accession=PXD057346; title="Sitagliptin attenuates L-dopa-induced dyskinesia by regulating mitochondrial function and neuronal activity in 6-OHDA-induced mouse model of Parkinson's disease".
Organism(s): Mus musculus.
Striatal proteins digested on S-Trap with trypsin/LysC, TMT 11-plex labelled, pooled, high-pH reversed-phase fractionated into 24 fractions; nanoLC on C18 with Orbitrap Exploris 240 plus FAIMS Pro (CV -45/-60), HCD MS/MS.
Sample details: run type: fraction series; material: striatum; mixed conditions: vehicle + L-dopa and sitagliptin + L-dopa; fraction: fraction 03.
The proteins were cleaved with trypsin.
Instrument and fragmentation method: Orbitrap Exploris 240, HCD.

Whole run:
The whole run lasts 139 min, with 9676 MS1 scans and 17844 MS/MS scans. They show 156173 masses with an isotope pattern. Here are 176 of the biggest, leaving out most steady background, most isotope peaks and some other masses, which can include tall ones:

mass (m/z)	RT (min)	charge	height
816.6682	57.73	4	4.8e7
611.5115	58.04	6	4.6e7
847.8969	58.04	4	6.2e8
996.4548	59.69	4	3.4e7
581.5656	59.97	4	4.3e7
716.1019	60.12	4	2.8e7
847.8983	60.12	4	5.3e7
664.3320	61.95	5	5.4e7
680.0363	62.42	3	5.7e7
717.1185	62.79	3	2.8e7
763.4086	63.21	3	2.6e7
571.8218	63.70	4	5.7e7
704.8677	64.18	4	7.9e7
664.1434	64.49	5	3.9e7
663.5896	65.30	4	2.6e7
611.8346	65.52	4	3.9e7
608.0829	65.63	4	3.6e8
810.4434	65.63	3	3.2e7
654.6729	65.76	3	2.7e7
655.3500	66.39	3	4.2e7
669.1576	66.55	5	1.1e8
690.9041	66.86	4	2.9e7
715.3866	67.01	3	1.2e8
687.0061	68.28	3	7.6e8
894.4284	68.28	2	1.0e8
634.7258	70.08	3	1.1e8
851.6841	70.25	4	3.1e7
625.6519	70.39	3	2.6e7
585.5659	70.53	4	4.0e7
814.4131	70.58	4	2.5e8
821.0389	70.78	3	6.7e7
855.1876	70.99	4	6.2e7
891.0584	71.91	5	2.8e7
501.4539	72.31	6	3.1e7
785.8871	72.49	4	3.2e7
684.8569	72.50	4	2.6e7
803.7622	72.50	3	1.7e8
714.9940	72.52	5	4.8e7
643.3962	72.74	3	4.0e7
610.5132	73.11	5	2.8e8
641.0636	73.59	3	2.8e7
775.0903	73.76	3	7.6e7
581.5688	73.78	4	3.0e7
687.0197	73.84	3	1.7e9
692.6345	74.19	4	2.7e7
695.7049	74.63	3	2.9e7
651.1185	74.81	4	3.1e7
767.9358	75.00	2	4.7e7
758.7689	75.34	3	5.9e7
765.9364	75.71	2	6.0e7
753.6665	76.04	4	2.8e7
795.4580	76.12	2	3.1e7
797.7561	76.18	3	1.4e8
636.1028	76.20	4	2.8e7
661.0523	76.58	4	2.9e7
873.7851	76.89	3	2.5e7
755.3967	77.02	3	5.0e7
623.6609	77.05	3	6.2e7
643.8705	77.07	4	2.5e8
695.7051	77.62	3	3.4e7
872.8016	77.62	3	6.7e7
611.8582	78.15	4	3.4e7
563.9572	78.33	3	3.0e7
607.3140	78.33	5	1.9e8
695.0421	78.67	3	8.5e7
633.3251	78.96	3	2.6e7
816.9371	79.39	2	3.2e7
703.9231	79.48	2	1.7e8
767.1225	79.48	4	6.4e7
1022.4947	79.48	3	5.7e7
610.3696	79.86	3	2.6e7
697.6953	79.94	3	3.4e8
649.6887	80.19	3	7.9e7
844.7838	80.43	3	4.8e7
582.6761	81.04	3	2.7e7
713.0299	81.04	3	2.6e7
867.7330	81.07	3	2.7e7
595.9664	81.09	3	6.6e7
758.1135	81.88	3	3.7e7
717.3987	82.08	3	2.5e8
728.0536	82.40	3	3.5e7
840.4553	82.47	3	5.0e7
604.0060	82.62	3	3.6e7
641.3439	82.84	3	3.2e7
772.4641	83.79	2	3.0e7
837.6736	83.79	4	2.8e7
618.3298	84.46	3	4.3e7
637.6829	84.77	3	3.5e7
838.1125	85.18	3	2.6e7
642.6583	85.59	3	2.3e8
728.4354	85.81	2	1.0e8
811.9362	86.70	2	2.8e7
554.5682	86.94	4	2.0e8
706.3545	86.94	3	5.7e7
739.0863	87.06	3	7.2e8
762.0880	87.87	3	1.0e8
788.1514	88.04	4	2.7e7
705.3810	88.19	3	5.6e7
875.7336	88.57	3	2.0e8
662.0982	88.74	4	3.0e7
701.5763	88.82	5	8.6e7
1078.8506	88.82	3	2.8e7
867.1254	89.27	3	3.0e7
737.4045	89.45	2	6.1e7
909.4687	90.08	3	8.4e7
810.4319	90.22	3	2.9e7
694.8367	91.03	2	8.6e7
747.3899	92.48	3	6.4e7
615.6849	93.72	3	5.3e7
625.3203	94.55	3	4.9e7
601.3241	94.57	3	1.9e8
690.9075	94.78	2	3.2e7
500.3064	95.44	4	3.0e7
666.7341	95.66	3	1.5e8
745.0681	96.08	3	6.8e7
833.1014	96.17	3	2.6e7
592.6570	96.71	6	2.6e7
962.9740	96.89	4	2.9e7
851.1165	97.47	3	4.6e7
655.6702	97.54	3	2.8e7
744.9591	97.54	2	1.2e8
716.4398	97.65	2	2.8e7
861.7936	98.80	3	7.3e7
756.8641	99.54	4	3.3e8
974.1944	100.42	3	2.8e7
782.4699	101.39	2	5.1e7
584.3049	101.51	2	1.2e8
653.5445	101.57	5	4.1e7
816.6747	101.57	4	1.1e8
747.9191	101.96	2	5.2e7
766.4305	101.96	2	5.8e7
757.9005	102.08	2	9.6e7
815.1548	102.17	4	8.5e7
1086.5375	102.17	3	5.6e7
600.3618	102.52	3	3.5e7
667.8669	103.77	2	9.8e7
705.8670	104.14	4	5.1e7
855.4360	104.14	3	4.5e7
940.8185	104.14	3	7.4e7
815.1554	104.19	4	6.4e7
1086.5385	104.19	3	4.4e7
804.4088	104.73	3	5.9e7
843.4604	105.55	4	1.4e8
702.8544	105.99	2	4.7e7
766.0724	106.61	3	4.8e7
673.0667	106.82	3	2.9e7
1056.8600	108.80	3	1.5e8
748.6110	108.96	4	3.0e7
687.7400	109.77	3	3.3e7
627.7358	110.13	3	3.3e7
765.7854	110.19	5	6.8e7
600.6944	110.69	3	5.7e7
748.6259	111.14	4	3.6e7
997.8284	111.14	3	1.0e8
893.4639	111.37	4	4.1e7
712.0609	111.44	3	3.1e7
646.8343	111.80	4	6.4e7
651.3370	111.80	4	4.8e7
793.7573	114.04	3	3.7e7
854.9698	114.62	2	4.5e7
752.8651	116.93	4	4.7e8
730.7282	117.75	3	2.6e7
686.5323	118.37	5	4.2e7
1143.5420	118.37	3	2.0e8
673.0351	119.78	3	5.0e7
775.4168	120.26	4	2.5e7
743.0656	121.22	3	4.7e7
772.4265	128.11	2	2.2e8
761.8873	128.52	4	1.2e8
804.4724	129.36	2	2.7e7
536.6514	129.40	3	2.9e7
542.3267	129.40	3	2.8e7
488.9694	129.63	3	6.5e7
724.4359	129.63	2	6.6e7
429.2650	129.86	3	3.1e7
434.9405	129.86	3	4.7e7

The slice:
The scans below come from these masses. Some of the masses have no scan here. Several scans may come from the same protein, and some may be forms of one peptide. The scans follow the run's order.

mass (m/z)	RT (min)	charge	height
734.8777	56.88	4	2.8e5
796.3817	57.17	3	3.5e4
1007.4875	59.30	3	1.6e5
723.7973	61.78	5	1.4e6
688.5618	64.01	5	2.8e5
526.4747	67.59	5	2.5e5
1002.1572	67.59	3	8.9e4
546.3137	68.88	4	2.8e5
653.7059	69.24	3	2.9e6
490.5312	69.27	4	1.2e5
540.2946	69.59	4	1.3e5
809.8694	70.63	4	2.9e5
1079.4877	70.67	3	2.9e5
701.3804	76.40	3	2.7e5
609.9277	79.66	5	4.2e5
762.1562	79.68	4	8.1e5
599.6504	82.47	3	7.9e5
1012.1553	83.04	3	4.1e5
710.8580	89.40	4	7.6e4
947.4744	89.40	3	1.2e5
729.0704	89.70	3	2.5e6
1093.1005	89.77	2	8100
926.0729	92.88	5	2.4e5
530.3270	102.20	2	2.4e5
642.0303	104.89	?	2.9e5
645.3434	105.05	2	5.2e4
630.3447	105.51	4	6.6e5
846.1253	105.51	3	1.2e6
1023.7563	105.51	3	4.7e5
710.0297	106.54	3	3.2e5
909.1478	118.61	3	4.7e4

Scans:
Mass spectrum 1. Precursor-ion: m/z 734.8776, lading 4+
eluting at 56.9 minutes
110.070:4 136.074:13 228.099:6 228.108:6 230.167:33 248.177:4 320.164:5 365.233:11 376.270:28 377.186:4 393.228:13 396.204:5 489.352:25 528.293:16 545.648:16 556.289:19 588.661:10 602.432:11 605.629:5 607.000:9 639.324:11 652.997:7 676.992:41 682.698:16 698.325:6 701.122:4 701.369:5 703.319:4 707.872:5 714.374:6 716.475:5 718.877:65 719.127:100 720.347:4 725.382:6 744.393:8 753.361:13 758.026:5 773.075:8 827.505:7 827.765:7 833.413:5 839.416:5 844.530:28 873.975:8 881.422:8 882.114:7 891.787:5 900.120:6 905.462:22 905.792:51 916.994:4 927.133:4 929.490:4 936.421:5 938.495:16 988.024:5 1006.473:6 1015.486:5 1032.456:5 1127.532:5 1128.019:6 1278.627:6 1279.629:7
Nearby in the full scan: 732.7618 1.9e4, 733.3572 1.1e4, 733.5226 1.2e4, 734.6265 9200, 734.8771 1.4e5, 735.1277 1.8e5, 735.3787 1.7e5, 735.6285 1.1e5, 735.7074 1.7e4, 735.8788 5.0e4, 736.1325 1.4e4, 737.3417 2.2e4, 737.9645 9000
Top hit: [TMT6plex]-YYM[Oxidation]NQVEETRYRVDQNLLK[TMT6plex]
P(correct): 99%
Source protein: Thimet oligopeptidase (Thop1, Q8C1A5)
Interpreted peaks: 719.13: precursor-CH4SO++++ isotope, 718.88: precursor-CH4SO++++, 230.17: intact tag, 376.27: y1, 844.53: y5, 489.35: y2, 556.29: b2, 938.50: y13-NH3++, 528.29: a2, 545.65: y11+++, 393.23: b1, 136.07: immonium Y, 753.36: b4-CH4SO, 365.23: a1, 639.32: b3-CH4SO, 602.43: y3, 588.66: y12+++, 881.42: b5-CH4SO, 873.98: y12-NH3++, 827.51: y5-NH3, 698.33: b14+++, 716.48: y4, 988.02: y14-NH3++, 703.32: b3

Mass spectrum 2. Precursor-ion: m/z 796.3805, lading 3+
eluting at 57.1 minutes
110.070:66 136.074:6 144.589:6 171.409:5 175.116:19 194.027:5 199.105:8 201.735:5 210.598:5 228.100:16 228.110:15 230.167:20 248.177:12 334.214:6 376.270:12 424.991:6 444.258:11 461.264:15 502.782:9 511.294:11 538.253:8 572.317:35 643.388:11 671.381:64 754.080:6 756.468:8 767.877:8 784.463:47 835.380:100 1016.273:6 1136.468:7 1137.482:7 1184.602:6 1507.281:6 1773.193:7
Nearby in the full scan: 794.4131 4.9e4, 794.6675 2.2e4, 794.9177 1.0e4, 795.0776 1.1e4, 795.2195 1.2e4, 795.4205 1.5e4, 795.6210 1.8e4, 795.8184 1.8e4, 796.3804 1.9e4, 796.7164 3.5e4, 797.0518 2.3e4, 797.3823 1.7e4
Top hit: [TMT6plex]-VDQVLHTQTDADPAEEYAR
P(correct): 99%
Source protein: Thimet oligopeptidase (Thop1, Q8C1A5)
Interpreted peaks: 835.38: y7, 110.07: immonium H, 671.38: b4, 784.46: b5, 572.32: b3, 230.17: intact tag, 175.12: y1, 461.26: b6++, 444.26: b2, 643.39: a4, 502.78: b7-H2O++, 767.88: b12-H2O++, 538.25: y4, 756.47: a5, 1136.47: y10, 136.07: immonium Y

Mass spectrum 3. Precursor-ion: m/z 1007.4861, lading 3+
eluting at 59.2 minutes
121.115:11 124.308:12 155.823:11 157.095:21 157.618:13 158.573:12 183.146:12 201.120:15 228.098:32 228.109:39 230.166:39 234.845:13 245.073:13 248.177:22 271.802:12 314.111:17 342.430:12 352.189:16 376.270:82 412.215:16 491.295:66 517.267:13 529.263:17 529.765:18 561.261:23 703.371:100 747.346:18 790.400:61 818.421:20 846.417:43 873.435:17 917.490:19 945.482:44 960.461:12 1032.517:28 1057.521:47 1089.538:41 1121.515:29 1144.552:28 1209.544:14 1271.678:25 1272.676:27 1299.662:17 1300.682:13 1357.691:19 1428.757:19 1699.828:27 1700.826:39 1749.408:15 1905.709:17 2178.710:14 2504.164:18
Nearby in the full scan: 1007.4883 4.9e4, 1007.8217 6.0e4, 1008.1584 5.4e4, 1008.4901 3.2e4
Top hit: TTGTRETVVSGPLGVEDISPSM[Oxidation]SPDDK[TMT6plex]
P(correct): 85%
Source protein: TP53-binding protein 1 (Tp53bp1, P70399)
Interpreted peaks: 703.37: y4, 376.27: y1, 491.30: y2, 790.40: y5, 1057.52: y8-CH4SO, 945.48: b9, 846.42: b8, 1089.54: b11, 1700.83: b17 isotope, 230.17: intact tag, 1121.52: y8, 1144.55: y9-CH4SO, 1032.52: b10, 1272.68: a13 isotope, 1699.83: b17, 1271.68: a13, 561.26: y8++, 157.10: GV internal, 818.42: a8, 917.49: a9, 747.35: b7, 529.77: y8-CH4SO++ isotope, 2504.16: y22, 873.44: y6-CH4SO, 1299.66: b13, 529.26: y8-CH4SO++, 352.19: y4++, 201.12: TV internal, 517.27: b5, 245.07: ED internal

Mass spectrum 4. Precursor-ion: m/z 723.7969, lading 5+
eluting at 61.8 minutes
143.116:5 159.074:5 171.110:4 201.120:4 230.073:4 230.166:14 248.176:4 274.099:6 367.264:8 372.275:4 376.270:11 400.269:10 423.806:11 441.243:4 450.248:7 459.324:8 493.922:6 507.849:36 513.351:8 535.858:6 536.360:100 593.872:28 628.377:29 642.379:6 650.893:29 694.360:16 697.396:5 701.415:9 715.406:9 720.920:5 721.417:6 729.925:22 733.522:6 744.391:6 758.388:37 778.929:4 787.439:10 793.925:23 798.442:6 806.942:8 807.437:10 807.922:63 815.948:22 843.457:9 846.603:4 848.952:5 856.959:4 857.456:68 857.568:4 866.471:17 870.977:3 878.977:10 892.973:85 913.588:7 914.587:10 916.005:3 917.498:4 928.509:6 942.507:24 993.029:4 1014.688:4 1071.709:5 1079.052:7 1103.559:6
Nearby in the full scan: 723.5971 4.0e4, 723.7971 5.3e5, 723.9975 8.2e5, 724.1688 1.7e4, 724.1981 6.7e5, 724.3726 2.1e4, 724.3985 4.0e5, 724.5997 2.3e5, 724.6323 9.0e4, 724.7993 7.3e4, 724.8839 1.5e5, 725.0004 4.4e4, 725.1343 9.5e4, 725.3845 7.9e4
Top hit: [TMT6plex]-GIIDSTTGEQRQVVAVTGDGTNDGPALK[TMT6plex]K[TMT6plex]
P(correct): 99%
Source protein: Calcium-transporting ATPase (Atp2b3, Q0VF55)
Interpreted peaks: 536.36: y6++, 892.97: b15++, 857.46: b14++, 807.92: b13++, 758.39: b12++, 507.85: y5++, 650.89: y8++, 628.38: b4, 593.87: y7++, 942.51: b16++, 815.95: y12++, 729.93: y10++, 866.47: y13++, 694.36: b11++, 230.17: intact tag, 423.81: y3++, 376.27: y1, 807.44: y12-NH3++, 787.44: y11++, 400.27: b2, 701.42: y9++, 715.41: b5, 367.26: y2++, 459.32: y4++, 806.94: y12-H2O++, 513.35: b3, 1079.05: b19++, 1103.56: b9, 733.52: y2, 798.44: b6-H2O, 274.10: TGD internal, 642.38: y8-NH3++, 721.42: y10-NH3++, 1071.71: y6, 697.40: b5-H2O, 720.92: y10-H2O++, 143.12: VA-CO internal, 159.07: TG internal, 846.60: y3, 1014.69: y5, 993.03: b17++, 201.12: VT internal, 917.50: b7, 372.28: a2, 778.93: y11-NH3++, 230.07: ND internal, 171.11: VA internal, 916.01: y14++

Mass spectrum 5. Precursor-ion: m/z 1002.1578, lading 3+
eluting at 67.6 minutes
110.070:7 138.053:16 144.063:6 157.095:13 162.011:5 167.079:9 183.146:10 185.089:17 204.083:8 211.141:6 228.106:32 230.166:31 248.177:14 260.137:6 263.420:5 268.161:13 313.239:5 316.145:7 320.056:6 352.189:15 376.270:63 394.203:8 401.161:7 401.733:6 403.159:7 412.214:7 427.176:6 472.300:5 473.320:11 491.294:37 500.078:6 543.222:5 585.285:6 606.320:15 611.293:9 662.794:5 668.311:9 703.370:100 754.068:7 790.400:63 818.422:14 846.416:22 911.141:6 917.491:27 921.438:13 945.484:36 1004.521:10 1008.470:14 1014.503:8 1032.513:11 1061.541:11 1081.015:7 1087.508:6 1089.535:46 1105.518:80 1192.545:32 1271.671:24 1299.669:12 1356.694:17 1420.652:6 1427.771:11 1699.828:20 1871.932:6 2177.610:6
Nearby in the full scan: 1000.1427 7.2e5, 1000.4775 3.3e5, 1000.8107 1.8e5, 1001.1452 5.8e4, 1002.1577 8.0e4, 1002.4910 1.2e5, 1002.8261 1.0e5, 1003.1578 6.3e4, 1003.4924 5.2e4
Compared with scan 3, the neutral mass is about 15.98 Da lighter. The peaks in common include that scan's b11, b13, b17, y1, y2, y4, y4++ and y5. Moved by the same mass: that scan's y8 to 1105.52.
Top hit: TTGTRETVVSGPLGVEDISPSMSPDDK[TMT6plex]
P(correct): 99%
Source protein: TP53-binding protein 1 (Tp53bp1, P70399)
Interpreted peaks: 703.37: y4, 1105.52: y8, 790.40: y5, 376.27: y1, 1089.54: b11, 491.29: y2, 945.48: b9, 1192.55: y9, 230.17: intact tag, 917.49: a9, 1271.67: a13, 846.42: b8, 1699.83: b17, 185.09: b2-H2O, 1356.69: b14, 606.32: y3, 352.19: y4++, 1008.47: y7, 818.42: a8, 157.10: GV internal, 921.44: y6, 268.16: GPL internal, 1299.67: b13, 1032.51: b10, 1061.54: a11, 1004.52: a10, 183.15: PL-CO internal, 611.29: PLGVED internal, 1014.50: b10-H2O, 401.16: GVED internal, 316.15: DIS internal, 403.16: SPSM internal, 1087.51: y8-H2O, 211.14: PL internal, 1420.65: y11, 585.29: b12-NH3++

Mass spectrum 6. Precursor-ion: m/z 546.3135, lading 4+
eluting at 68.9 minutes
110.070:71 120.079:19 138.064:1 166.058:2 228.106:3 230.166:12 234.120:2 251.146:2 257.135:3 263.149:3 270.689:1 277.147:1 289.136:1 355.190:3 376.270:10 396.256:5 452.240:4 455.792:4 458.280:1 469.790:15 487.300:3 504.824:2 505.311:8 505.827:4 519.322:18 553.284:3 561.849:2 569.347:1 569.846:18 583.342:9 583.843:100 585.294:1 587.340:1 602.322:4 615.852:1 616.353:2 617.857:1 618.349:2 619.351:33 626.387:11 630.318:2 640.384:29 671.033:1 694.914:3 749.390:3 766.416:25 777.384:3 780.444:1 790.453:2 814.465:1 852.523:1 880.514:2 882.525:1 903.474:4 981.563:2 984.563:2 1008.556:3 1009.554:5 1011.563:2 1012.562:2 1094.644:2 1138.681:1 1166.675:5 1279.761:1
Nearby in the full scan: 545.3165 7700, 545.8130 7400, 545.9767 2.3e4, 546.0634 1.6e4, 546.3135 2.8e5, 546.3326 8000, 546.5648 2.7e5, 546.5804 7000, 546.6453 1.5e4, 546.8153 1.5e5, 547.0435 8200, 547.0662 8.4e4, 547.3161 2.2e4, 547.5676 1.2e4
Top hit: [TMT6plex]-FGK[TMT6plex]FVEIHFNEK[TMT6plex]
P(correct): 99%
Source protein: Unconventional myosin-VI (Myo6, Q64331)
Interpreted peaks: 583.84: b6++, 110.07: immonium H, 619.35: y3, 640.38: b7++, 766.42: y4, 120.08: immonium F, 519.32: b5++, 469.79: b4++, 230.17: intact tag, 376.27: y1, 505.31: y2, 396.26: b3++, 1166.68: b6, 602.32: y3-NH3, 452.24: y5++, 903.47: y5, 487.30: y2-H2O, 749.39: y4-NH3, 251.15: IH internal, 1138.68: a6, 1279.76: b7

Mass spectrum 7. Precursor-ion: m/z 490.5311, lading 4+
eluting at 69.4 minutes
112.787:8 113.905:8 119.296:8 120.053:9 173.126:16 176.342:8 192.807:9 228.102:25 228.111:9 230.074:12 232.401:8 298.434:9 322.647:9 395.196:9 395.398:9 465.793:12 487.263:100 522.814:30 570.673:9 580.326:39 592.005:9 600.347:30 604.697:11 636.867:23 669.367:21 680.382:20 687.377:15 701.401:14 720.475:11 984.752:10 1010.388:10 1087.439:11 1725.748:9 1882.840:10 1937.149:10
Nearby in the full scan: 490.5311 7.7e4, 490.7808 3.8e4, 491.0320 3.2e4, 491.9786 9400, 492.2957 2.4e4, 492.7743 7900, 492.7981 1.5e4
Top hit: [TMT6plex]-AADISLDNLVEGK[TMT6plex]R
P(correct): 90%
Source protein: TP53-binding protein 1 (Tp53bp1, P70399)
Interpreted peaks: 487.26: b3, 580.33: y8++, 522.81: y7++, 600.35: b4, 636.87: y9++, 669.37: b5-H2O, 680.38: y10++, 687.38: b5, 701.40: y4-NH3, 230.07: DN internal, 465.79: y6++

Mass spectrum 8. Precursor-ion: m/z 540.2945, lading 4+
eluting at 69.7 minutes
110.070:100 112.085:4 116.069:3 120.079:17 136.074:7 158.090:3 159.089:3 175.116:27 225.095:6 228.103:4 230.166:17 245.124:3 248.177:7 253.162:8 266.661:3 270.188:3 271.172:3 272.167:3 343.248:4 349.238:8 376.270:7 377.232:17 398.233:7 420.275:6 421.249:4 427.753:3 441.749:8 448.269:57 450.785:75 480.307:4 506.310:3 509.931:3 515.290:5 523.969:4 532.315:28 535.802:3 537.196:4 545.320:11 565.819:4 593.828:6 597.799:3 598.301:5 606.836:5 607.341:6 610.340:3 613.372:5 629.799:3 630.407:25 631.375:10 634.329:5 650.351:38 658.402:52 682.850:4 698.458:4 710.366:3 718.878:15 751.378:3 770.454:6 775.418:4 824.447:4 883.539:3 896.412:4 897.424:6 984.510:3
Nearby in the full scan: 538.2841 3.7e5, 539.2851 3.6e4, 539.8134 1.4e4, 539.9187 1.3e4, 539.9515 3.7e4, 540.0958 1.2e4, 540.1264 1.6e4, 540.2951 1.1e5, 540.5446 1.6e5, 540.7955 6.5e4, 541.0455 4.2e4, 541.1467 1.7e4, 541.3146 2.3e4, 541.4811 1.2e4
Top hit: [TMT6plex]-FAPLHSM[Oxidation]NDLRVPFIR
P(correct): 99%
Source protein: Ubiquinone biosynthesis O-methyltransferase, mitochondrial (Coq3, Q8BMS4)
Interpreted peaks: 110.07: immonium H, 450.79: y7++, 448.27: b2, 658.40: b4, 532.32: y4, 175.12: y1, 630.41: a4, 377.23: b1, 230.17: intact tag, 120.08: immonium F, 545.32: b3, 441.75: b6++, 349.24: a1, 398.23: b5++, 225.10: HS internal, 420.28: a2, 770.45: y6-NH3, 515.29: y4-NH3, 112.09: immonium R-NH3, 271.17: y2-NH3, 883.54: y7-NH3, 629.80: b9++, 245.12: PF internal, 270.19: y2-H2O, 266.66: y4++, 509.93: b11+++, 158.09: y1-NH3

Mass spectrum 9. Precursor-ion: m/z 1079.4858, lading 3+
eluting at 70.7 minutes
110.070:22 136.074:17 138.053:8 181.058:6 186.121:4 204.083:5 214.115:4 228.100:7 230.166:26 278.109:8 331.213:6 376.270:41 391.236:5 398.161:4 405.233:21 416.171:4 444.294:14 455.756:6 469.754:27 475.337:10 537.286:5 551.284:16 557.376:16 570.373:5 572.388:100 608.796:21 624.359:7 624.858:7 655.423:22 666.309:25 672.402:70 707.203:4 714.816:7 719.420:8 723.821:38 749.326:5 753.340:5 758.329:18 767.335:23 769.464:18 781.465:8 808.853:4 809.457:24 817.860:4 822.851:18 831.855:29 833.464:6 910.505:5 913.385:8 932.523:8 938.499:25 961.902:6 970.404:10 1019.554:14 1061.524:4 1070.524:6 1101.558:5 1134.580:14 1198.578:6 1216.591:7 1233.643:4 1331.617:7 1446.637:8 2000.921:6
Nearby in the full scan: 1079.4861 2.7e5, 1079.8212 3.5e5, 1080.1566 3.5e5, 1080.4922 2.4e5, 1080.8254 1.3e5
Top hit: [TMT6plex]-TLLDHEYDDDSEYNVDSYNM[Oxidation]PVK[TMT6plex]
P(correct): 99%
Source protein: Clavesin-2 (Clvs2, Q8BG92)
Interpreted peaks: 572.39: y3, 672.40: b4, 376.27: y1, 723.82: b10++, 831.86: b12++, 469.75: b6++, 230.17: intact tag, 666.31: b9++, 938.50: b6, 809.46: b5, 767.34: b11++, 110.07: immonium H, 655.42: y4-CH4SO, 608.80: b8++, 405.23: b5++, 769.46: y5-CH4SO, 758.33: b11-H2O++, 822.85: b12-H2O++, 136.07: immonium Y, 557.38: b3, 551.28: b7++, 1019.55: y7-CH4SO, 444.29: b2, 1134.58: y8-CH4SO, 475.34: y2, 970.40: b14++, 932.52: y6-CH4SO, 781.47: a5, 719.42: y4, 1446.64: b10, 278.11: YN internal, 913.39: b13++, 1216.59: b8, 714.82: b10-H2O++, 1331.62: b9, 1198.58: y8, 833.46: y5, 331.21: b1, 961.90: b14-NH3++, 1101.56: b7, 910.51: a6, 1233.64: y9-CH4SO, 214.12: NV internal, 416.17: NVDS internal, 186.12: NV-CO internal

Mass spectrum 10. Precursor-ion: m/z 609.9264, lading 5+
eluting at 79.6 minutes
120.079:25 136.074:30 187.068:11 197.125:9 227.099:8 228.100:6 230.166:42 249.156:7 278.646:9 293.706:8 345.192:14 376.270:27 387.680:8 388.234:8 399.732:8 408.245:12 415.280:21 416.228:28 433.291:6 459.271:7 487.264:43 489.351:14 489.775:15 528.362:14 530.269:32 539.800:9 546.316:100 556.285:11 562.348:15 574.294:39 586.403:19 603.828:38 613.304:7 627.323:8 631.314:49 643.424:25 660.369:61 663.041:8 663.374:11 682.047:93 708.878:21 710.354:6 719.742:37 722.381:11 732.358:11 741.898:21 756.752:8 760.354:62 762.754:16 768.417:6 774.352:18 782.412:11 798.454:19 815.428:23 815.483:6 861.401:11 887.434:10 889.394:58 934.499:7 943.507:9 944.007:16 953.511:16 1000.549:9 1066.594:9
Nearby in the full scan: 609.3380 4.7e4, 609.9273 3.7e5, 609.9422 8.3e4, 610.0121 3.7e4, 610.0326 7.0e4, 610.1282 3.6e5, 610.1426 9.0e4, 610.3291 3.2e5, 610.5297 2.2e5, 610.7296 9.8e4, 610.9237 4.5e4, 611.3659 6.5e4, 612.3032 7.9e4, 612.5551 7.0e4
Top hit: [TMT6plex]-DAASGEEIGK[TMT6plex]FYLDLYPREGK[TMT6plex]
P(correct): 99%
Source protein: Thimet oligopeptidase (Thop1, Q8C1A5)
Interpreted peaks: 546.32: y7++, 682.05: y13+++, 760.35: b6, 660.37: y9++, 889.39: b7, 631.31: b5, 487.26: b3, 230.17: intact tag, 574.29: b4, 603.83: y8++, 719.74: y14+++, 136.07: immonium Y, 416.23: b2, 376.27: y1, 120.08: immonium F, 815.43: y11++, 741.90: y10++, 415.28: y2-H2O, 708.88: b10++, 798.45: y5-NH3, 762.75: y15+++, 562.35: GK[TMT6plex]F internal, 489.78: y6++, 528.36: IGK[TMT6plex] internal, 345.19: b1, 408.25: y5++, 732.36: a6, 782.41: b11++, 187.07: GE internal, 556.29: b4-H2O, 663.37: y12+++ isotope, 861.40: a7, 388.23: a2, 399.73: y5-NH3++, 663.04: y12+++, 459.27: a3, 613.30: b5-H2O, 433.29: y2, 815.48: y5

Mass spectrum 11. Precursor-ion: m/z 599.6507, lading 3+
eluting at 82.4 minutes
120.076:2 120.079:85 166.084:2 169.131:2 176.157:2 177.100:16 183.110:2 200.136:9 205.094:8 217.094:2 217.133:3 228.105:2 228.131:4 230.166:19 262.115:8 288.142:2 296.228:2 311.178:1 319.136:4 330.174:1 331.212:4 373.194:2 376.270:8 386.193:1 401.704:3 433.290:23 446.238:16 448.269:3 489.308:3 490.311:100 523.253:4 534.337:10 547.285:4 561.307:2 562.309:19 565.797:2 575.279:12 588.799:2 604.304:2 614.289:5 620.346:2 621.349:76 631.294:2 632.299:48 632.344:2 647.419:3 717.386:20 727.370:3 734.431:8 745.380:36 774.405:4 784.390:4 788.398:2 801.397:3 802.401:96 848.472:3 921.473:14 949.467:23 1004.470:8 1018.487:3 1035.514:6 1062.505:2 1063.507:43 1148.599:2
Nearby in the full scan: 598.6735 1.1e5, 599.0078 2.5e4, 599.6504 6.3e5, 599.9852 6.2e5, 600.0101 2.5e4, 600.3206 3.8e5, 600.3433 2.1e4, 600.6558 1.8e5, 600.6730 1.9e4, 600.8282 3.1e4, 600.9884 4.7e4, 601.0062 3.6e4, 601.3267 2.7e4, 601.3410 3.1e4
Top hit: [TMT6plex]-TDEGLGFNIMGGK[TMT6plex]
P(correct): 99%
Source protein: Protein lin-7 homolog B (Lin7b, O88951)
Interpreted peaks: 490.31: y3, 802.40: b6, 120.08: immonium F, 621.35: y4, 632.30: b4, 1063.51: b8, 745.38: b5, 433.29: y2, 949.47: b7, 717.39: a5, 230.17: intact tag, 446.24: b2, 177.10: GF-CO internal, 921.47: a7, 575.28: b3, 200.14: NI-CO internal, 262.12: FN internal, 734.43: y5, 205.09: GF internal, 376.27: y1, 1035.51: a8, 614.29: b4-H2O, 784.39: b6-H2O, 774.41: a6, 319.14: GFN internal, 547.29: a3, 331.21: b1, 228.13: NI internal, 848.47: y6, 727.37: b5-H2O, 604.30: a4, 311.18: y4++

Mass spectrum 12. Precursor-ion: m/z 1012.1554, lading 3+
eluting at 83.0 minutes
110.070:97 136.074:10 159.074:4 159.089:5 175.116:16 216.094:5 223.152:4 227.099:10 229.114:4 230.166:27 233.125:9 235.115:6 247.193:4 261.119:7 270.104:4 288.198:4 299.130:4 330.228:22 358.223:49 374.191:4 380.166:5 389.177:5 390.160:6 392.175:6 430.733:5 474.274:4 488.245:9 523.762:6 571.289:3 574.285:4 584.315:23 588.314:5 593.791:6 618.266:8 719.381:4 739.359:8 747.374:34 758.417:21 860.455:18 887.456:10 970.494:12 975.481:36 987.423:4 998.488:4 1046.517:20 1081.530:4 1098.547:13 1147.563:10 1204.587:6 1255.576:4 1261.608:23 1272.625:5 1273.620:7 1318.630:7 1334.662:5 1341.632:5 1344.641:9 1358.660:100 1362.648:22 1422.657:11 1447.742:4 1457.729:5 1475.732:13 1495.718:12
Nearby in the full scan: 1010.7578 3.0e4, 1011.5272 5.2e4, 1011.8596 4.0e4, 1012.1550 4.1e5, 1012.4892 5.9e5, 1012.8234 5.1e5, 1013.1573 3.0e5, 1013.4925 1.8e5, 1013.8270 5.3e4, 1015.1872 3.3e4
Top hit: [TMT6plex]-QPEYLDATGGTLHPYQM[Oxidation]EGLNWLR
P(correct): 99%
Source protein: Chromodomain-helicase-DNA-binding protein 4 (Chd4, Q6PDQ2)
Interpreted peaks: 1358.66: y11-CH4SO, 110.07: immonium H, 358.22: b1, 975.48: b6, 747.37: b4, 230.17: intact tag, 1261.61: b10, 584.32: b3, 1362.65: b11, 330.23: a1, 758.42: y6, 1046.52: b7, 860.46: b5, 175.12: y1, 1098.55: y9-CH4SO, 1475.73: b12, 970.49: y8-CH4SO, 1495.72: y12-CH4SO, 1422.66: y11, 887.46: y7, 1147.56: b8, 227.10: PE internal, 136.07: immonium Y, 233.13: PY-CO internal, 1344.64: b11-H2O, 618.27: PEYLD internal, 261.12: PY internal, 390.16: PEY internal, 235.12: HP internal, 1204.59: b9, 392.18: YLD internal, 1457.73: b12-H2O, 389.18: PYQ internal, 1334.66: a11, 588.31: y4, 159.09: immonium W, 216.09: TGG internal, 719.38: a4, 1447.74: a12, 474.27: y3, 229.11: LD internal, 159.07: TG internal, 288.20: y2, 571.29: y4-NH3

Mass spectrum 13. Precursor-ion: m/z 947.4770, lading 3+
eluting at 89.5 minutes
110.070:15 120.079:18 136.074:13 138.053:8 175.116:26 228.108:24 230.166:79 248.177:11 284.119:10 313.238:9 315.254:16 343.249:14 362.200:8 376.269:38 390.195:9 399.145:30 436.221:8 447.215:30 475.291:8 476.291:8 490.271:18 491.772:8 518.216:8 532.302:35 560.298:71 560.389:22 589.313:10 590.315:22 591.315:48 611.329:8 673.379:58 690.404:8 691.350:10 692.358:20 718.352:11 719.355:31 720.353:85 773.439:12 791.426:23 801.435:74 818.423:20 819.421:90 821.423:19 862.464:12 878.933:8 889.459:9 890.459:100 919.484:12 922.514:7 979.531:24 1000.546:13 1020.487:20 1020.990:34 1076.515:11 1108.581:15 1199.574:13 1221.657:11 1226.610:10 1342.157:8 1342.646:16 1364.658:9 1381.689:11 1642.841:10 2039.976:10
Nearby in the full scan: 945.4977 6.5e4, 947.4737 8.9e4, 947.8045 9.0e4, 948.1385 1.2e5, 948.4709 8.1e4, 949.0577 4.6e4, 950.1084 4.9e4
Top hit: [TMT6plex]-C[Carbamidomethyl]GIIQPGEDFLC[Carbamidomethyl]LEGK[TMT6plex]EFNR
P(correct): 99%
Source protein: Calcium-transporting ATPase (Atp2b3, Q0VF55)
Interpreted peaks: 230.17: intact tag, 801.44: b5, 560.30: b3, 673.38: b4, 532.30: a3, 1020.99: y15++ isotope, 399.15: PGED internal, 447.22: b2, 175.12: y1, 979.53: y6, 1020.49: y15++, 821.42: y11++, 490.27: y6++, 120.08: immonium F, 1108.58: y7, 1199.57: b9, 773.44: a5, 1381.69: y9, 1221.66: y8, 284.12: PGE internal, 2039.98: y15, 691.35: y9++, 390.20: b1, 1364.66: y9-NH3, 362.20: a1, 436.22: y3, 611.33: y8++, 878.93: y12++, 922.51: y5

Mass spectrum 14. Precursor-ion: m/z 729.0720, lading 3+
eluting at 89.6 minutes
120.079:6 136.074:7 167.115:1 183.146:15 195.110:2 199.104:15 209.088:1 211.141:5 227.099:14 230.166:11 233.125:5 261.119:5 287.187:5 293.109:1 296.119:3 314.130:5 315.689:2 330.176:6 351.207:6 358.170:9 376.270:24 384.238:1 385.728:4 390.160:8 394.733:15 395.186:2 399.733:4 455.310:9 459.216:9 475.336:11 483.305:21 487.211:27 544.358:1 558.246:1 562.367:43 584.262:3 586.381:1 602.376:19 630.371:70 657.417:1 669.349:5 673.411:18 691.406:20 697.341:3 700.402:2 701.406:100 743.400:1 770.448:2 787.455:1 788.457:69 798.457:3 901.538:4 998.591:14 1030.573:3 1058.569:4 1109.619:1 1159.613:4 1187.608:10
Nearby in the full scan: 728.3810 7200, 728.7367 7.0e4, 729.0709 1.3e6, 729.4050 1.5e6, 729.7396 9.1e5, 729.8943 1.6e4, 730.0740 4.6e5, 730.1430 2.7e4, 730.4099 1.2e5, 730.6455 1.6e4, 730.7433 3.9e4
Top hit: [TMT6plex]-GPVFAPPYEPLPESVK[TMT6plex]
P(correct): 99%
Source protein: DNA topoisomerase 1 (Top1, Q04750)
Interpreted peaks: 701.41: b5, 630.37: b4, 788.46: y5, 562.37: y3, 487.21: PPYE internal, 376.27: y1, 483.31: b3, 691.41: y4, 602.38: a4, 673.41: a5, 394.73: y5++, 199.10: EP-CO internal, 183.15: PL-CO internal, 227.10: EP internal, 998.59: y7, 230.17: intact tag, 475.34: y2, 1187.61: b9, 455.31: a3, 358.17: PPY internal, 390.16: PYE internal, 136.07: immonium Y, 120.08: immonium F, 233.13: PY-CO internal, 287.19: b1, 261.12: PY internal, 314.13: PES internal, 211.14: PL internal, 901.54: y6, 1058.57: b8, 1159.61: a9, 385.73: y5-H2O++, 584.26: PPYEP internal, 798.46: b6, 296.12: PES-H2O internal, 1030.57: a8, 697.34: PPYEPL internal, 770.45: y5-H2O, 195.11: PP internal, 384.24: b2, 167.12: PP-CO internal, 209.09: EP-H2O internal, 544.36: y3-H2O, 293.11: YE internal, 1109.62: y8-H2O

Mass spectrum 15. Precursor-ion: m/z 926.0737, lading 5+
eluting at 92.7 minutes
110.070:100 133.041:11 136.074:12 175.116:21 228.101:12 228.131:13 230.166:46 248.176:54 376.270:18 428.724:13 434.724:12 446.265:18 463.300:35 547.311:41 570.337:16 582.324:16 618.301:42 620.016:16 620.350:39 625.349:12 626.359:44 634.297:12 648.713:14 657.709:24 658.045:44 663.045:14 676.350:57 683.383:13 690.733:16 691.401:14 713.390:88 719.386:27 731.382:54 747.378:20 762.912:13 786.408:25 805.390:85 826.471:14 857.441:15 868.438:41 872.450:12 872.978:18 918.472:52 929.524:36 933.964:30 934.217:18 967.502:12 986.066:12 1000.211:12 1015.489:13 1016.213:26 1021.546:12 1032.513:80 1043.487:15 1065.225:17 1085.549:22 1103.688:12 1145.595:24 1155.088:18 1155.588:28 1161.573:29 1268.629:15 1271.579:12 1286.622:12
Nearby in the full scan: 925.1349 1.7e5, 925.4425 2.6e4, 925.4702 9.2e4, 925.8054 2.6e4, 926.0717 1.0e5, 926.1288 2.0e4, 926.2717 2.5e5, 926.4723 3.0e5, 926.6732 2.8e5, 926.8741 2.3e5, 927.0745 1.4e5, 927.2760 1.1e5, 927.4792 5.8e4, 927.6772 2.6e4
Top hit: [TMT6plex]-QMELHPDK[TMT6plex]PPILLVAGK[TMT6plex]DDMEM[Oxidation]C[Carbamidomethyl]ELNLEETGLTR
P(correct): 45%
Other candidates: [TMT6plex]-QMELHPDK[TMT6plex]PPILLVAGK[TMT6plex]DDM[Oxidation]EMC[Carbamidomethyl]ELNLEETGLTR 40%
Positional isomers that this scan does not fully resolve.
Source protein: Unconventional myosin-VI (Myo6, Q64331)
Interpreted peaks for the first candidate: 110.07: immonium H, 805.39: y7, 1032.51: y9, 676.35: y6, 731.38: b4, 918.47: y8, 230.17: intact tag, 658.05: b13+++ isotope, 618.30: b3, 547.31: y5, 868.44: b5, 929.52: b12++, 719.39: b8++, 1145.60: y10, 657.71: b13+++, 175.12: y1, 446.27: y4, 872.98: b11++, 690.73: b14+++, 570.34: PDK[TMT6plex] internal, 582.32: b11+++, 620.02: b12+++, 1015.49: y9-NH3, 228.13: LN internal, 986.07: b13++, 434.72: b5++, 133.04: immonium C(cam)

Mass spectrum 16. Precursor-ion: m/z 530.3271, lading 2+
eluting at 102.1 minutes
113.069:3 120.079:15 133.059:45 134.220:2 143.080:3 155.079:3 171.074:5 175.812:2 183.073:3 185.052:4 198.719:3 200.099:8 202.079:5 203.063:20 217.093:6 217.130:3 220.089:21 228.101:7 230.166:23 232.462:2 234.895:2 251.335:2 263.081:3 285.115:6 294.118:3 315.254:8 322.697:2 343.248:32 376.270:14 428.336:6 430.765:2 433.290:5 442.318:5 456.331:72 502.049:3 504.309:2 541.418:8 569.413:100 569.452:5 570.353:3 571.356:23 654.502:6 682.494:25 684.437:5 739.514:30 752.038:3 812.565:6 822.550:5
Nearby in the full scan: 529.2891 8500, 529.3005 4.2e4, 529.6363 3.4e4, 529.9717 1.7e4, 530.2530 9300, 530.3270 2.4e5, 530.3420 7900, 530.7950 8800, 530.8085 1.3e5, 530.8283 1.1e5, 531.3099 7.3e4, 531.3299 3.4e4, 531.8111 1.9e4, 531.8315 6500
Top hit: [TMT6plex]-LLLLGTSN
P(correct): 99%
Source protein: Guanine nucleotide-binding protein G(z) subunit alpha (Gnaz, O70443)
Interpreted peaks: 569.41: b3, 456.33: b2, 133.06: y1, 343.25: b1, 739.51: b5, 682.49: b4, 230.17: intact tag, 220.09: y2, 203.06: y2-NH3, 541.42: a3, 315.25: a1, 654.50: a4, 428.34: a2, 822.55: b6-H2O, 202.08: y2-H2O

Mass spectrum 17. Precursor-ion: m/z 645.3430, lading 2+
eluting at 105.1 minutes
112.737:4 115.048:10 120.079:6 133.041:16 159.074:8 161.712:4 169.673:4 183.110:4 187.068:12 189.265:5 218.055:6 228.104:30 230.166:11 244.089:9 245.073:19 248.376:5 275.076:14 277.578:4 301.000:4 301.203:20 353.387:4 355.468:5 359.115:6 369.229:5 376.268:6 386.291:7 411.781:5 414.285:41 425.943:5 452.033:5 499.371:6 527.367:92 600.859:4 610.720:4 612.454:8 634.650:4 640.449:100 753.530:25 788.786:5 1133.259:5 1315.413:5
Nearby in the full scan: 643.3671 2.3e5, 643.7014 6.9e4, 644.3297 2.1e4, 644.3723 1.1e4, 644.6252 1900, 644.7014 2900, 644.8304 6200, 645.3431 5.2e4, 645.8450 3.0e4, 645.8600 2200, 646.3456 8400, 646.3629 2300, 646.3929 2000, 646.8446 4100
Top hit: unknown

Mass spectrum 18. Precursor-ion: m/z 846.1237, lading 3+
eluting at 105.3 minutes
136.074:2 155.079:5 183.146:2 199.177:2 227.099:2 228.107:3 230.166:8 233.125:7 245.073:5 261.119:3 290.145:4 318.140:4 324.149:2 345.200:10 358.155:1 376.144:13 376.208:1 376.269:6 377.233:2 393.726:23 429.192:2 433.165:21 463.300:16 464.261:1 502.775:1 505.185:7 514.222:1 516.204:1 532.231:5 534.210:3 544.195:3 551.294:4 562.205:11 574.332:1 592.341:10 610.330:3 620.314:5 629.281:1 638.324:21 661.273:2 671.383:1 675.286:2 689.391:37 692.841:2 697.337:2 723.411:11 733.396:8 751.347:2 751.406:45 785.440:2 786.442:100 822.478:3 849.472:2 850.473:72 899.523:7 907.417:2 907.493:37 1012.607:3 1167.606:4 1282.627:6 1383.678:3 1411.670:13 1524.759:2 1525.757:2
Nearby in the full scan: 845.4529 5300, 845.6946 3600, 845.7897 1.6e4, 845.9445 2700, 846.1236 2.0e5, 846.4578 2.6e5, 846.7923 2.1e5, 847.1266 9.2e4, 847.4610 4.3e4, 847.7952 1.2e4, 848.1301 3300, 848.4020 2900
Top hit: [TMT6plex]-FSSSIVGPYDEIILPPESK[TMT6plex]
P(correct): 99%
Source protein: Oxaloacetate tautomerase Fahd2a, mitochondrial (Fahd2a, Q3TC72)
Interpreted peaks: 786.44: y5, 850.47: b6, 751.41: b5, 907.49: b7, 689.39: y4, 393.73: y5++, 433.17: GPYD internal, 638.32: b4, 463.30: y2, 376.14: PYD internal, 1411.67: b11, 723.41: a5, 345.20: y4++, 592.34: y3, 230.17: intact tag, 733.40: b5-H2O, 899.52: y6, 505.19: PYDE internal, 233.13: PY-CO internal, 1282.63: b10, 376.27: y1, 245.07: DE internal, 620.31: b4-H2O, 155.08: GP internal, 1167.61: b9, 318.14: GPY internal, 551.29: b3, 261.12: PY internal, 1012.61: y7, 822.48: a6, 1383.68: a11, 610.33: a4, 1525.76: b12 isotope, 377.23: b1, 1524.76: b12, 136.07: immonium Y, 227.10: PE internal, 324.15: PPE internal, 358.16: DEI internal, 464.26: b2, 574.33: y3-H2O, 671.38: y4-H2O

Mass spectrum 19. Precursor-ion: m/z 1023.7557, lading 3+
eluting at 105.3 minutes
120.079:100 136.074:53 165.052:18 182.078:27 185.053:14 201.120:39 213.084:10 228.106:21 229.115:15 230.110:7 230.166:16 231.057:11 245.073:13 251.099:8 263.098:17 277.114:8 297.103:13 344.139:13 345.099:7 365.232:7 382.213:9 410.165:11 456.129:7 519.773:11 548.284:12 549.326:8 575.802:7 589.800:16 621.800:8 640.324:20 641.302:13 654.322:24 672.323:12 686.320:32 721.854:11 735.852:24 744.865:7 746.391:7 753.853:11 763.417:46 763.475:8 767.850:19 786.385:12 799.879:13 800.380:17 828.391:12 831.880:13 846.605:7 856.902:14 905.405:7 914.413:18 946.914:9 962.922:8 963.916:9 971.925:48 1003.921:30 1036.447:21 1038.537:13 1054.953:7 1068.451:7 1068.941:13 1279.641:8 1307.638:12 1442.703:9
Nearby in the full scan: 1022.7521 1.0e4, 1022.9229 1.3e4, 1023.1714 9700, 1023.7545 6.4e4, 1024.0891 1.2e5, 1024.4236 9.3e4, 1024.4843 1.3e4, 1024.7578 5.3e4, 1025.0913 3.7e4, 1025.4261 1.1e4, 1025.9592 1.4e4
Top hit: [TMT6plex]-YRVDFQGM[Oxidation]EYQGGDDEFFDLDDY
P(correct): 99%
Source protein: Eukaryotic peptide chain release factor subunit 1 (Etf1, Q8BWY3)
Interpreted peaks: 120.08: immonium F, 136.07: immonium Y, 763.42: b4, 686.32: b9++, 1003.92: b15++, 182.08: y1, 767.85: b10++, 230.17: intact tag, 344.14: DLD internal, 1038.54: b6, 297.10: y2, 831.88: b11++, 548.28: b7++, 1307.64: b9-CH4SO, 519.77: b6++, 410.17: FFD internal, 382.21: b4++, 621.80: b8++, 549.33: b2, 365.23: a1, 746.39: b4-NH3, 1068.45: b16++, 345.10: GGDD internal

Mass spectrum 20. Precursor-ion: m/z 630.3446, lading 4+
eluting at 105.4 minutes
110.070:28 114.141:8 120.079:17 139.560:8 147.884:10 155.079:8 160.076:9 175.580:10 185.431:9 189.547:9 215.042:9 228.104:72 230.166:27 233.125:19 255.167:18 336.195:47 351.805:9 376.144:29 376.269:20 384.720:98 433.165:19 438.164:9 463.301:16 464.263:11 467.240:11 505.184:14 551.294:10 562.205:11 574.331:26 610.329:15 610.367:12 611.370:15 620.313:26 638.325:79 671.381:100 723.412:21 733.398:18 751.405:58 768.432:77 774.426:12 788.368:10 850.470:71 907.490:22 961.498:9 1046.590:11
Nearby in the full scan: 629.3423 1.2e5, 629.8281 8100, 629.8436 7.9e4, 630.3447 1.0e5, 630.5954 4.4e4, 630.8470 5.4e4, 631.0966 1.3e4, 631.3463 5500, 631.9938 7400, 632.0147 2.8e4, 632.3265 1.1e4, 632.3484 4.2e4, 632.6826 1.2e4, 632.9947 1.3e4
Against scan 18, the neutral mass is about 18.00 Da lighter. Recurring here: scan 18's b2, b3, b4, b5, b6, b7, y1 and y2. Shifted by that mass, divided by the ion's charge: scan 18's y3 to 574.33, y4 to 671.38, y4++ to 336.20, y5 to 768.43, y5++ to 384.72.
Top hit: [TMT6plex]-FSSSIVGPYDEIILPPE[Dehydrated]SK[TMT6plex]
P(correct): 85%
Other candidates: [TMT6plex]-FSSSIVGPYDEIILPPES[Dehydrated]K[TMT6plex] 5%
Positional isomers that this scan does not fully resolve.
Source protein: Oxaloacetate tautomerase Fahd2a, mitochondrial (Fahd2a, Q3TC72)
Interpreted peaks for the first candidate: 671.38: y4, 384.72: y5++, 638.33: b4, 768.43: y5, 850.47: b6, 751.41: b5, 336.20: y4++, 376.14: PYD internal, 230.17: intact tag, 574.33: y3, 620.31: b4-H2O, 907.49: b7, 723.41: a5, 376.27: y1, 433.17: GPYD internal, 733.40: b5-H2O, 120.08: immonium F, 463.30: y2, 610.33: a4, 505.18: PYDE internal, 464.26: b2, 551.29: b3, 155.08: GP internal

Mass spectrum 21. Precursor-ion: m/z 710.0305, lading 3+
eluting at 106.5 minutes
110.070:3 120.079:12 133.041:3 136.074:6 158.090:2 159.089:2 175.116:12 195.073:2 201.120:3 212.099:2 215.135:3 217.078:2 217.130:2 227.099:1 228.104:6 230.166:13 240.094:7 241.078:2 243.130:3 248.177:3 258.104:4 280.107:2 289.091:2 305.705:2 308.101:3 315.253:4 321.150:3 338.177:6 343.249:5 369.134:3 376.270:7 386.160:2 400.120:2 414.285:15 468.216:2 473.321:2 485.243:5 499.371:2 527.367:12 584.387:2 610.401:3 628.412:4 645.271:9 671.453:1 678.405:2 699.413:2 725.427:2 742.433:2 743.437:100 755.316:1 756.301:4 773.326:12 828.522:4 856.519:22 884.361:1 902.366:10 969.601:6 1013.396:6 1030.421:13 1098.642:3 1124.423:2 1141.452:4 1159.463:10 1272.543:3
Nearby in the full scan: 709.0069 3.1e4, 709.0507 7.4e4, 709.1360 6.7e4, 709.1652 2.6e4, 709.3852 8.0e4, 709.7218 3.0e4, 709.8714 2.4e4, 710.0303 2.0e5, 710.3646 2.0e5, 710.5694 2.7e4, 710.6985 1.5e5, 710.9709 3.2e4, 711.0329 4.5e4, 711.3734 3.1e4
Top hit: [TMT6plex]-LALTDILEQEQC[Carbamidomethyl]FYR
P(correct): 90%
Source protein: Transcription initiation factor TFIID subunit 2 (Taf2, Q8C176)
Interpreted peaks: 743.44: b5, 856.52: b6, 414.29: b2, 230.17: intact tag, 1030.42: y7, 175.12: y1, 527.37: b3, 120.08: immonium F, 773.33: y5, 1159.46: y8, 902.37: y6, 645.27: y4, 240.09: EQ-H2O internal, 338.18: y2, 136.07: immonium Y, 1013.40: y7-NH3, 969.60: b7, 485.24: y3, 343.25: b1, 628.41: b4, 258.10: EQ internal, 828.52: a6, 1141.45: y8-H2O, 756.30: y5-NH3, 315.25: a1, 1098.64: b8, 610.40: b4-H2O, 1272.54: y9, 133.04: immonium C(cam), 243.13: LE internal, 215.14: LT internal, 321.15: y2-NH3, 308.10: C[Carbamidomethyl]F internal, 725.43: b5-H2O, 468.22: y3-NH3, 280.11: C[Carbamidomethyl]F-CO internal, 217.08: TD internal, 158.09: y1-NH3, 499.37: a3, 386.16: QEQ internal, 289.09: QC[Carbamidomethyl] internal, 884.36: y6-H2O

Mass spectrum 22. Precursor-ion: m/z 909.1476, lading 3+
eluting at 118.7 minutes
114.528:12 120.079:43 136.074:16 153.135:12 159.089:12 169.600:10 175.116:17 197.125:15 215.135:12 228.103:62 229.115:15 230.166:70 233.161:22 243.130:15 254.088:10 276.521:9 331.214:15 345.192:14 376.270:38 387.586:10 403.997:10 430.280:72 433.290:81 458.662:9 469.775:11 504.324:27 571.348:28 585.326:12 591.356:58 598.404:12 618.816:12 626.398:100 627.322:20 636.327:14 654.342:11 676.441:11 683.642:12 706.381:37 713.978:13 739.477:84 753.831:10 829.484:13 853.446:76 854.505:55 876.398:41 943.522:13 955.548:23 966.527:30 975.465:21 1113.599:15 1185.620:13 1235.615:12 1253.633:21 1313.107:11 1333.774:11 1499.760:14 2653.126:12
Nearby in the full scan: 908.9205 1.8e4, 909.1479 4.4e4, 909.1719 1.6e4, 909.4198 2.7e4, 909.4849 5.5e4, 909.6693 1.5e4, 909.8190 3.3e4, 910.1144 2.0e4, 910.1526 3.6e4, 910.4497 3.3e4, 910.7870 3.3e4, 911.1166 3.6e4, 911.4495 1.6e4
Top hit: [TMT6plex]-TVPVLDTNDSVELFIFDSAGK[TMT6plex]
P(correct): 99%
Source protein: Intraflagellar transport protein 27 homolog (Ift27, Q9D0P8)
Interpreted peaks: 626.40: b4, 739.48: b5, 433.29: y2, 853.45: y6, 430.28: b2, 230.17: intact tag, 591.36: y4, 854.51: b6, 120.08: immonium F, 376.27: y1, 706.38: y5, 966.53: y7, 504.32: y3, 955.55: b7, 1253.63: b10-H2O, 197.13: VP internal, 243.13: EL internal, 229.12: LD internal, 331.21: b1, 1113.60: y8, 1499.76: b12, 598.40: a4, 215.14: EL-CO internal

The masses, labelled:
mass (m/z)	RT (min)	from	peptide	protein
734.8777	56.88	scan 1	[TMT6plex]-YYM[Oxidation]NQVEETRYRVDQNLLK[TMT6plex]	Thop1
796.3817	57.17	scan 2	[TMT6plex]-VDQVLHTQTDADPAEEYAR	Thop1
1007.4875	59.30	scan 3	TTGTRETVVSGPLGVEDISPSM[Oxidation]SPDDK[TMT6plex]	Tp53bp1
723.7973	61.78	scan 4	[TMT6plex]-GIIDSTTGEQRQVVAVTGDGTNDGPALK[TMT6plex]K[TMT6plex]	Atp2b3
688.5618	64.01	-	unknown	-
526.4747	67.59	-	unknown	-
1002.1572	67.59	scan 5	TTGTRETVVSGPLGVEDISPSMSPDDK[TMT6plex]	Tp53bp1
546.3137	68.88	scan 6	[TMT6plex]-FGK[TMT6plex]FVEIHFNEK[TMT6plex]	Myo6
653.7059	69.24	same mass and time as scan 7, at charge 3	[TMT6plex]-AADISLDNLVEGK[TMT6plex]R	Tp53bp1
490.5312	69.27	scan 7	[TMT6plex]-AADISLDNLVEGK[TMT6plex]R	Tp53bp1
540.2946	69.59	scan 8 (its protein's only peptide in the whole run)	[TMT6plex]-FAPLHSM[Oxidation]NDLRVPFIR	Coq3 (rests on one peptide)
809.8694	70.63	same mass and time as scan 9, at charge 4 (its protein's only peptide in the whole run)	[TMT6plex]-TLLDHEYDDDSEYNVDSYNM[Oxidation]PVK[TMT6plex]	Clvs2 (rests on one peptide)
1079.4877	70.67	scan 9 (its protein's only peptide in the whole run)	[TMT6plex]-TLLDHEYDDDSEYNVDSYNM[Oxidation]PVK[TMT6plex]	Clvs2 (rests on one peptide)
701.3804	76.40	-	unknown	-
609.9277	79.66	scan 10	[TMT6plex]-DAASGEEIGK[TMT6plex]FYLDLYPREGK[TMT6plex]	Thop1
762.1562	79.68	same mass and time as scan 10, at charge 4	[TMT6plex]-DAASGEEIGK[TMT6plex]FYLDLYPREGK[TMT6plex]	Thop1
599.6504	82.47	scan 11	[TMT6plex]-TDEGLGFNIMGGK[TMT6plex]	Lin7b
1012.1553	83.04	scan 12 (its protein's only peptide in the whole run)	[TMT6plex]-QPEYLDATGGTLHPYQM[Oxidation]EGLNWLR	Chd4 (rests on one peptide)
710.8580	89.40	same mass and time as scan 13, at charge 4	[TMT6plex]-C[Carbamidomethyl]GIIQPGEDFLC[Carbamidomethyl]LEGK[TMT6plex]EFNR	Atp2b3
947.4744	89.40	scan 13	[TMT6plex]-C[Carbamidomethyl]GIIQPGEDFLC[Carbamidomethyl]LEGK[TMT6plex]EFNR	Atp2b3
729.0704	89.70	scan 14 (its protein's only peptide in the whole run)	[TMT6plex]-GPVFAPPYEPLPESVK[TMT6plex]	Top1 (rests on one peptide)
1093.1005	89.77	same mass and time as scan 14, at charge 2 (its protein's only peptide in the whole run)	[TMT6plex]-GPVFAPPYEPLPESVK[TMT6plex]	Top1 (rests on one peptide)
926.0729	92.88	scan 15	[TMT6plex]-QMELHPDK[TMT6plex]PPILLVAGK[TMT6plex]DDMEM[Oxidation]C[Carbamidomethyl]ELNLEETGLTR (site uncertain)	Myo6
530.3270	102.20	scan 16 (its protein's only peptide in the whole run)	[TMT6plex]-LLLLGTSN	Gnaz (rests on one peptide)
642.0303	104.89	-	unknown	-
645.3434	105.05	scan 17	unknown	-
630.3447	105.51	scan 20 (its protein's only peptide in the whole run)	[TMT6plex]-FSSSIVGPYDEIILPPE[Dehydrated]SK[TMT6plex] (site uncertain)	Fahd2a (rests on one peptide)
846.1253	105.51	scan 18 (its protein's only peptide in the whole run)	[TMT6plex]-FSSSIVGPYDEIILPPESK[TMT6plex]	Fahd2a (rests on one peptide)
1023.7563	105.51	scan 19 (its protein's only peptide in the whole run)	[TMT6plex]-YRVDFQGM[Oxidation]EYQGGDDEFFDLDDY	Etf1 (rests on one peptide)
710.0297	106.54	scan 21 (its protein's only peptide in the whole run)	[TMT6plex]-LALTDILEQEQC[Carbamidomethyl]FYR	Taf2 (rests on one peptide)
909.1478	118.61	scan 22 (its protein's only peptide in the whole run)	[TMT6plex]-TVPVLDTNDSVELFIFDSAGK[TMT6plex]	Ift27 (rests on one peptide)

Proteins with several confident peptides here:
- Scans 1, 2 and 10: 3 peptides of Thimet oligopeptidase (Thop1, Q8C1A5). These scans cover residues 339-357, 401-421 and 560-578 of its 687 residues.
- Scans 3, 5 and 7: 2 peptides of TP53-binding protein 1 (Tp53bp1, P70399). These scans cover residues 1405-1431 and 1611-1624 of its 1969 residues.
- Scans 4 and 13: 2 peptides of Calcium-transporting ATPase (Atp2b3, Q0VF55). These scans cover residues 719-738 and 776-804 of its 1220 residues.
- Scans 6 and 15: 2 peptides of Unconventional myosin-VI (Myo6, Q64331). These scans cover residues 206-217 and 1182-1215 of its 1262 residues.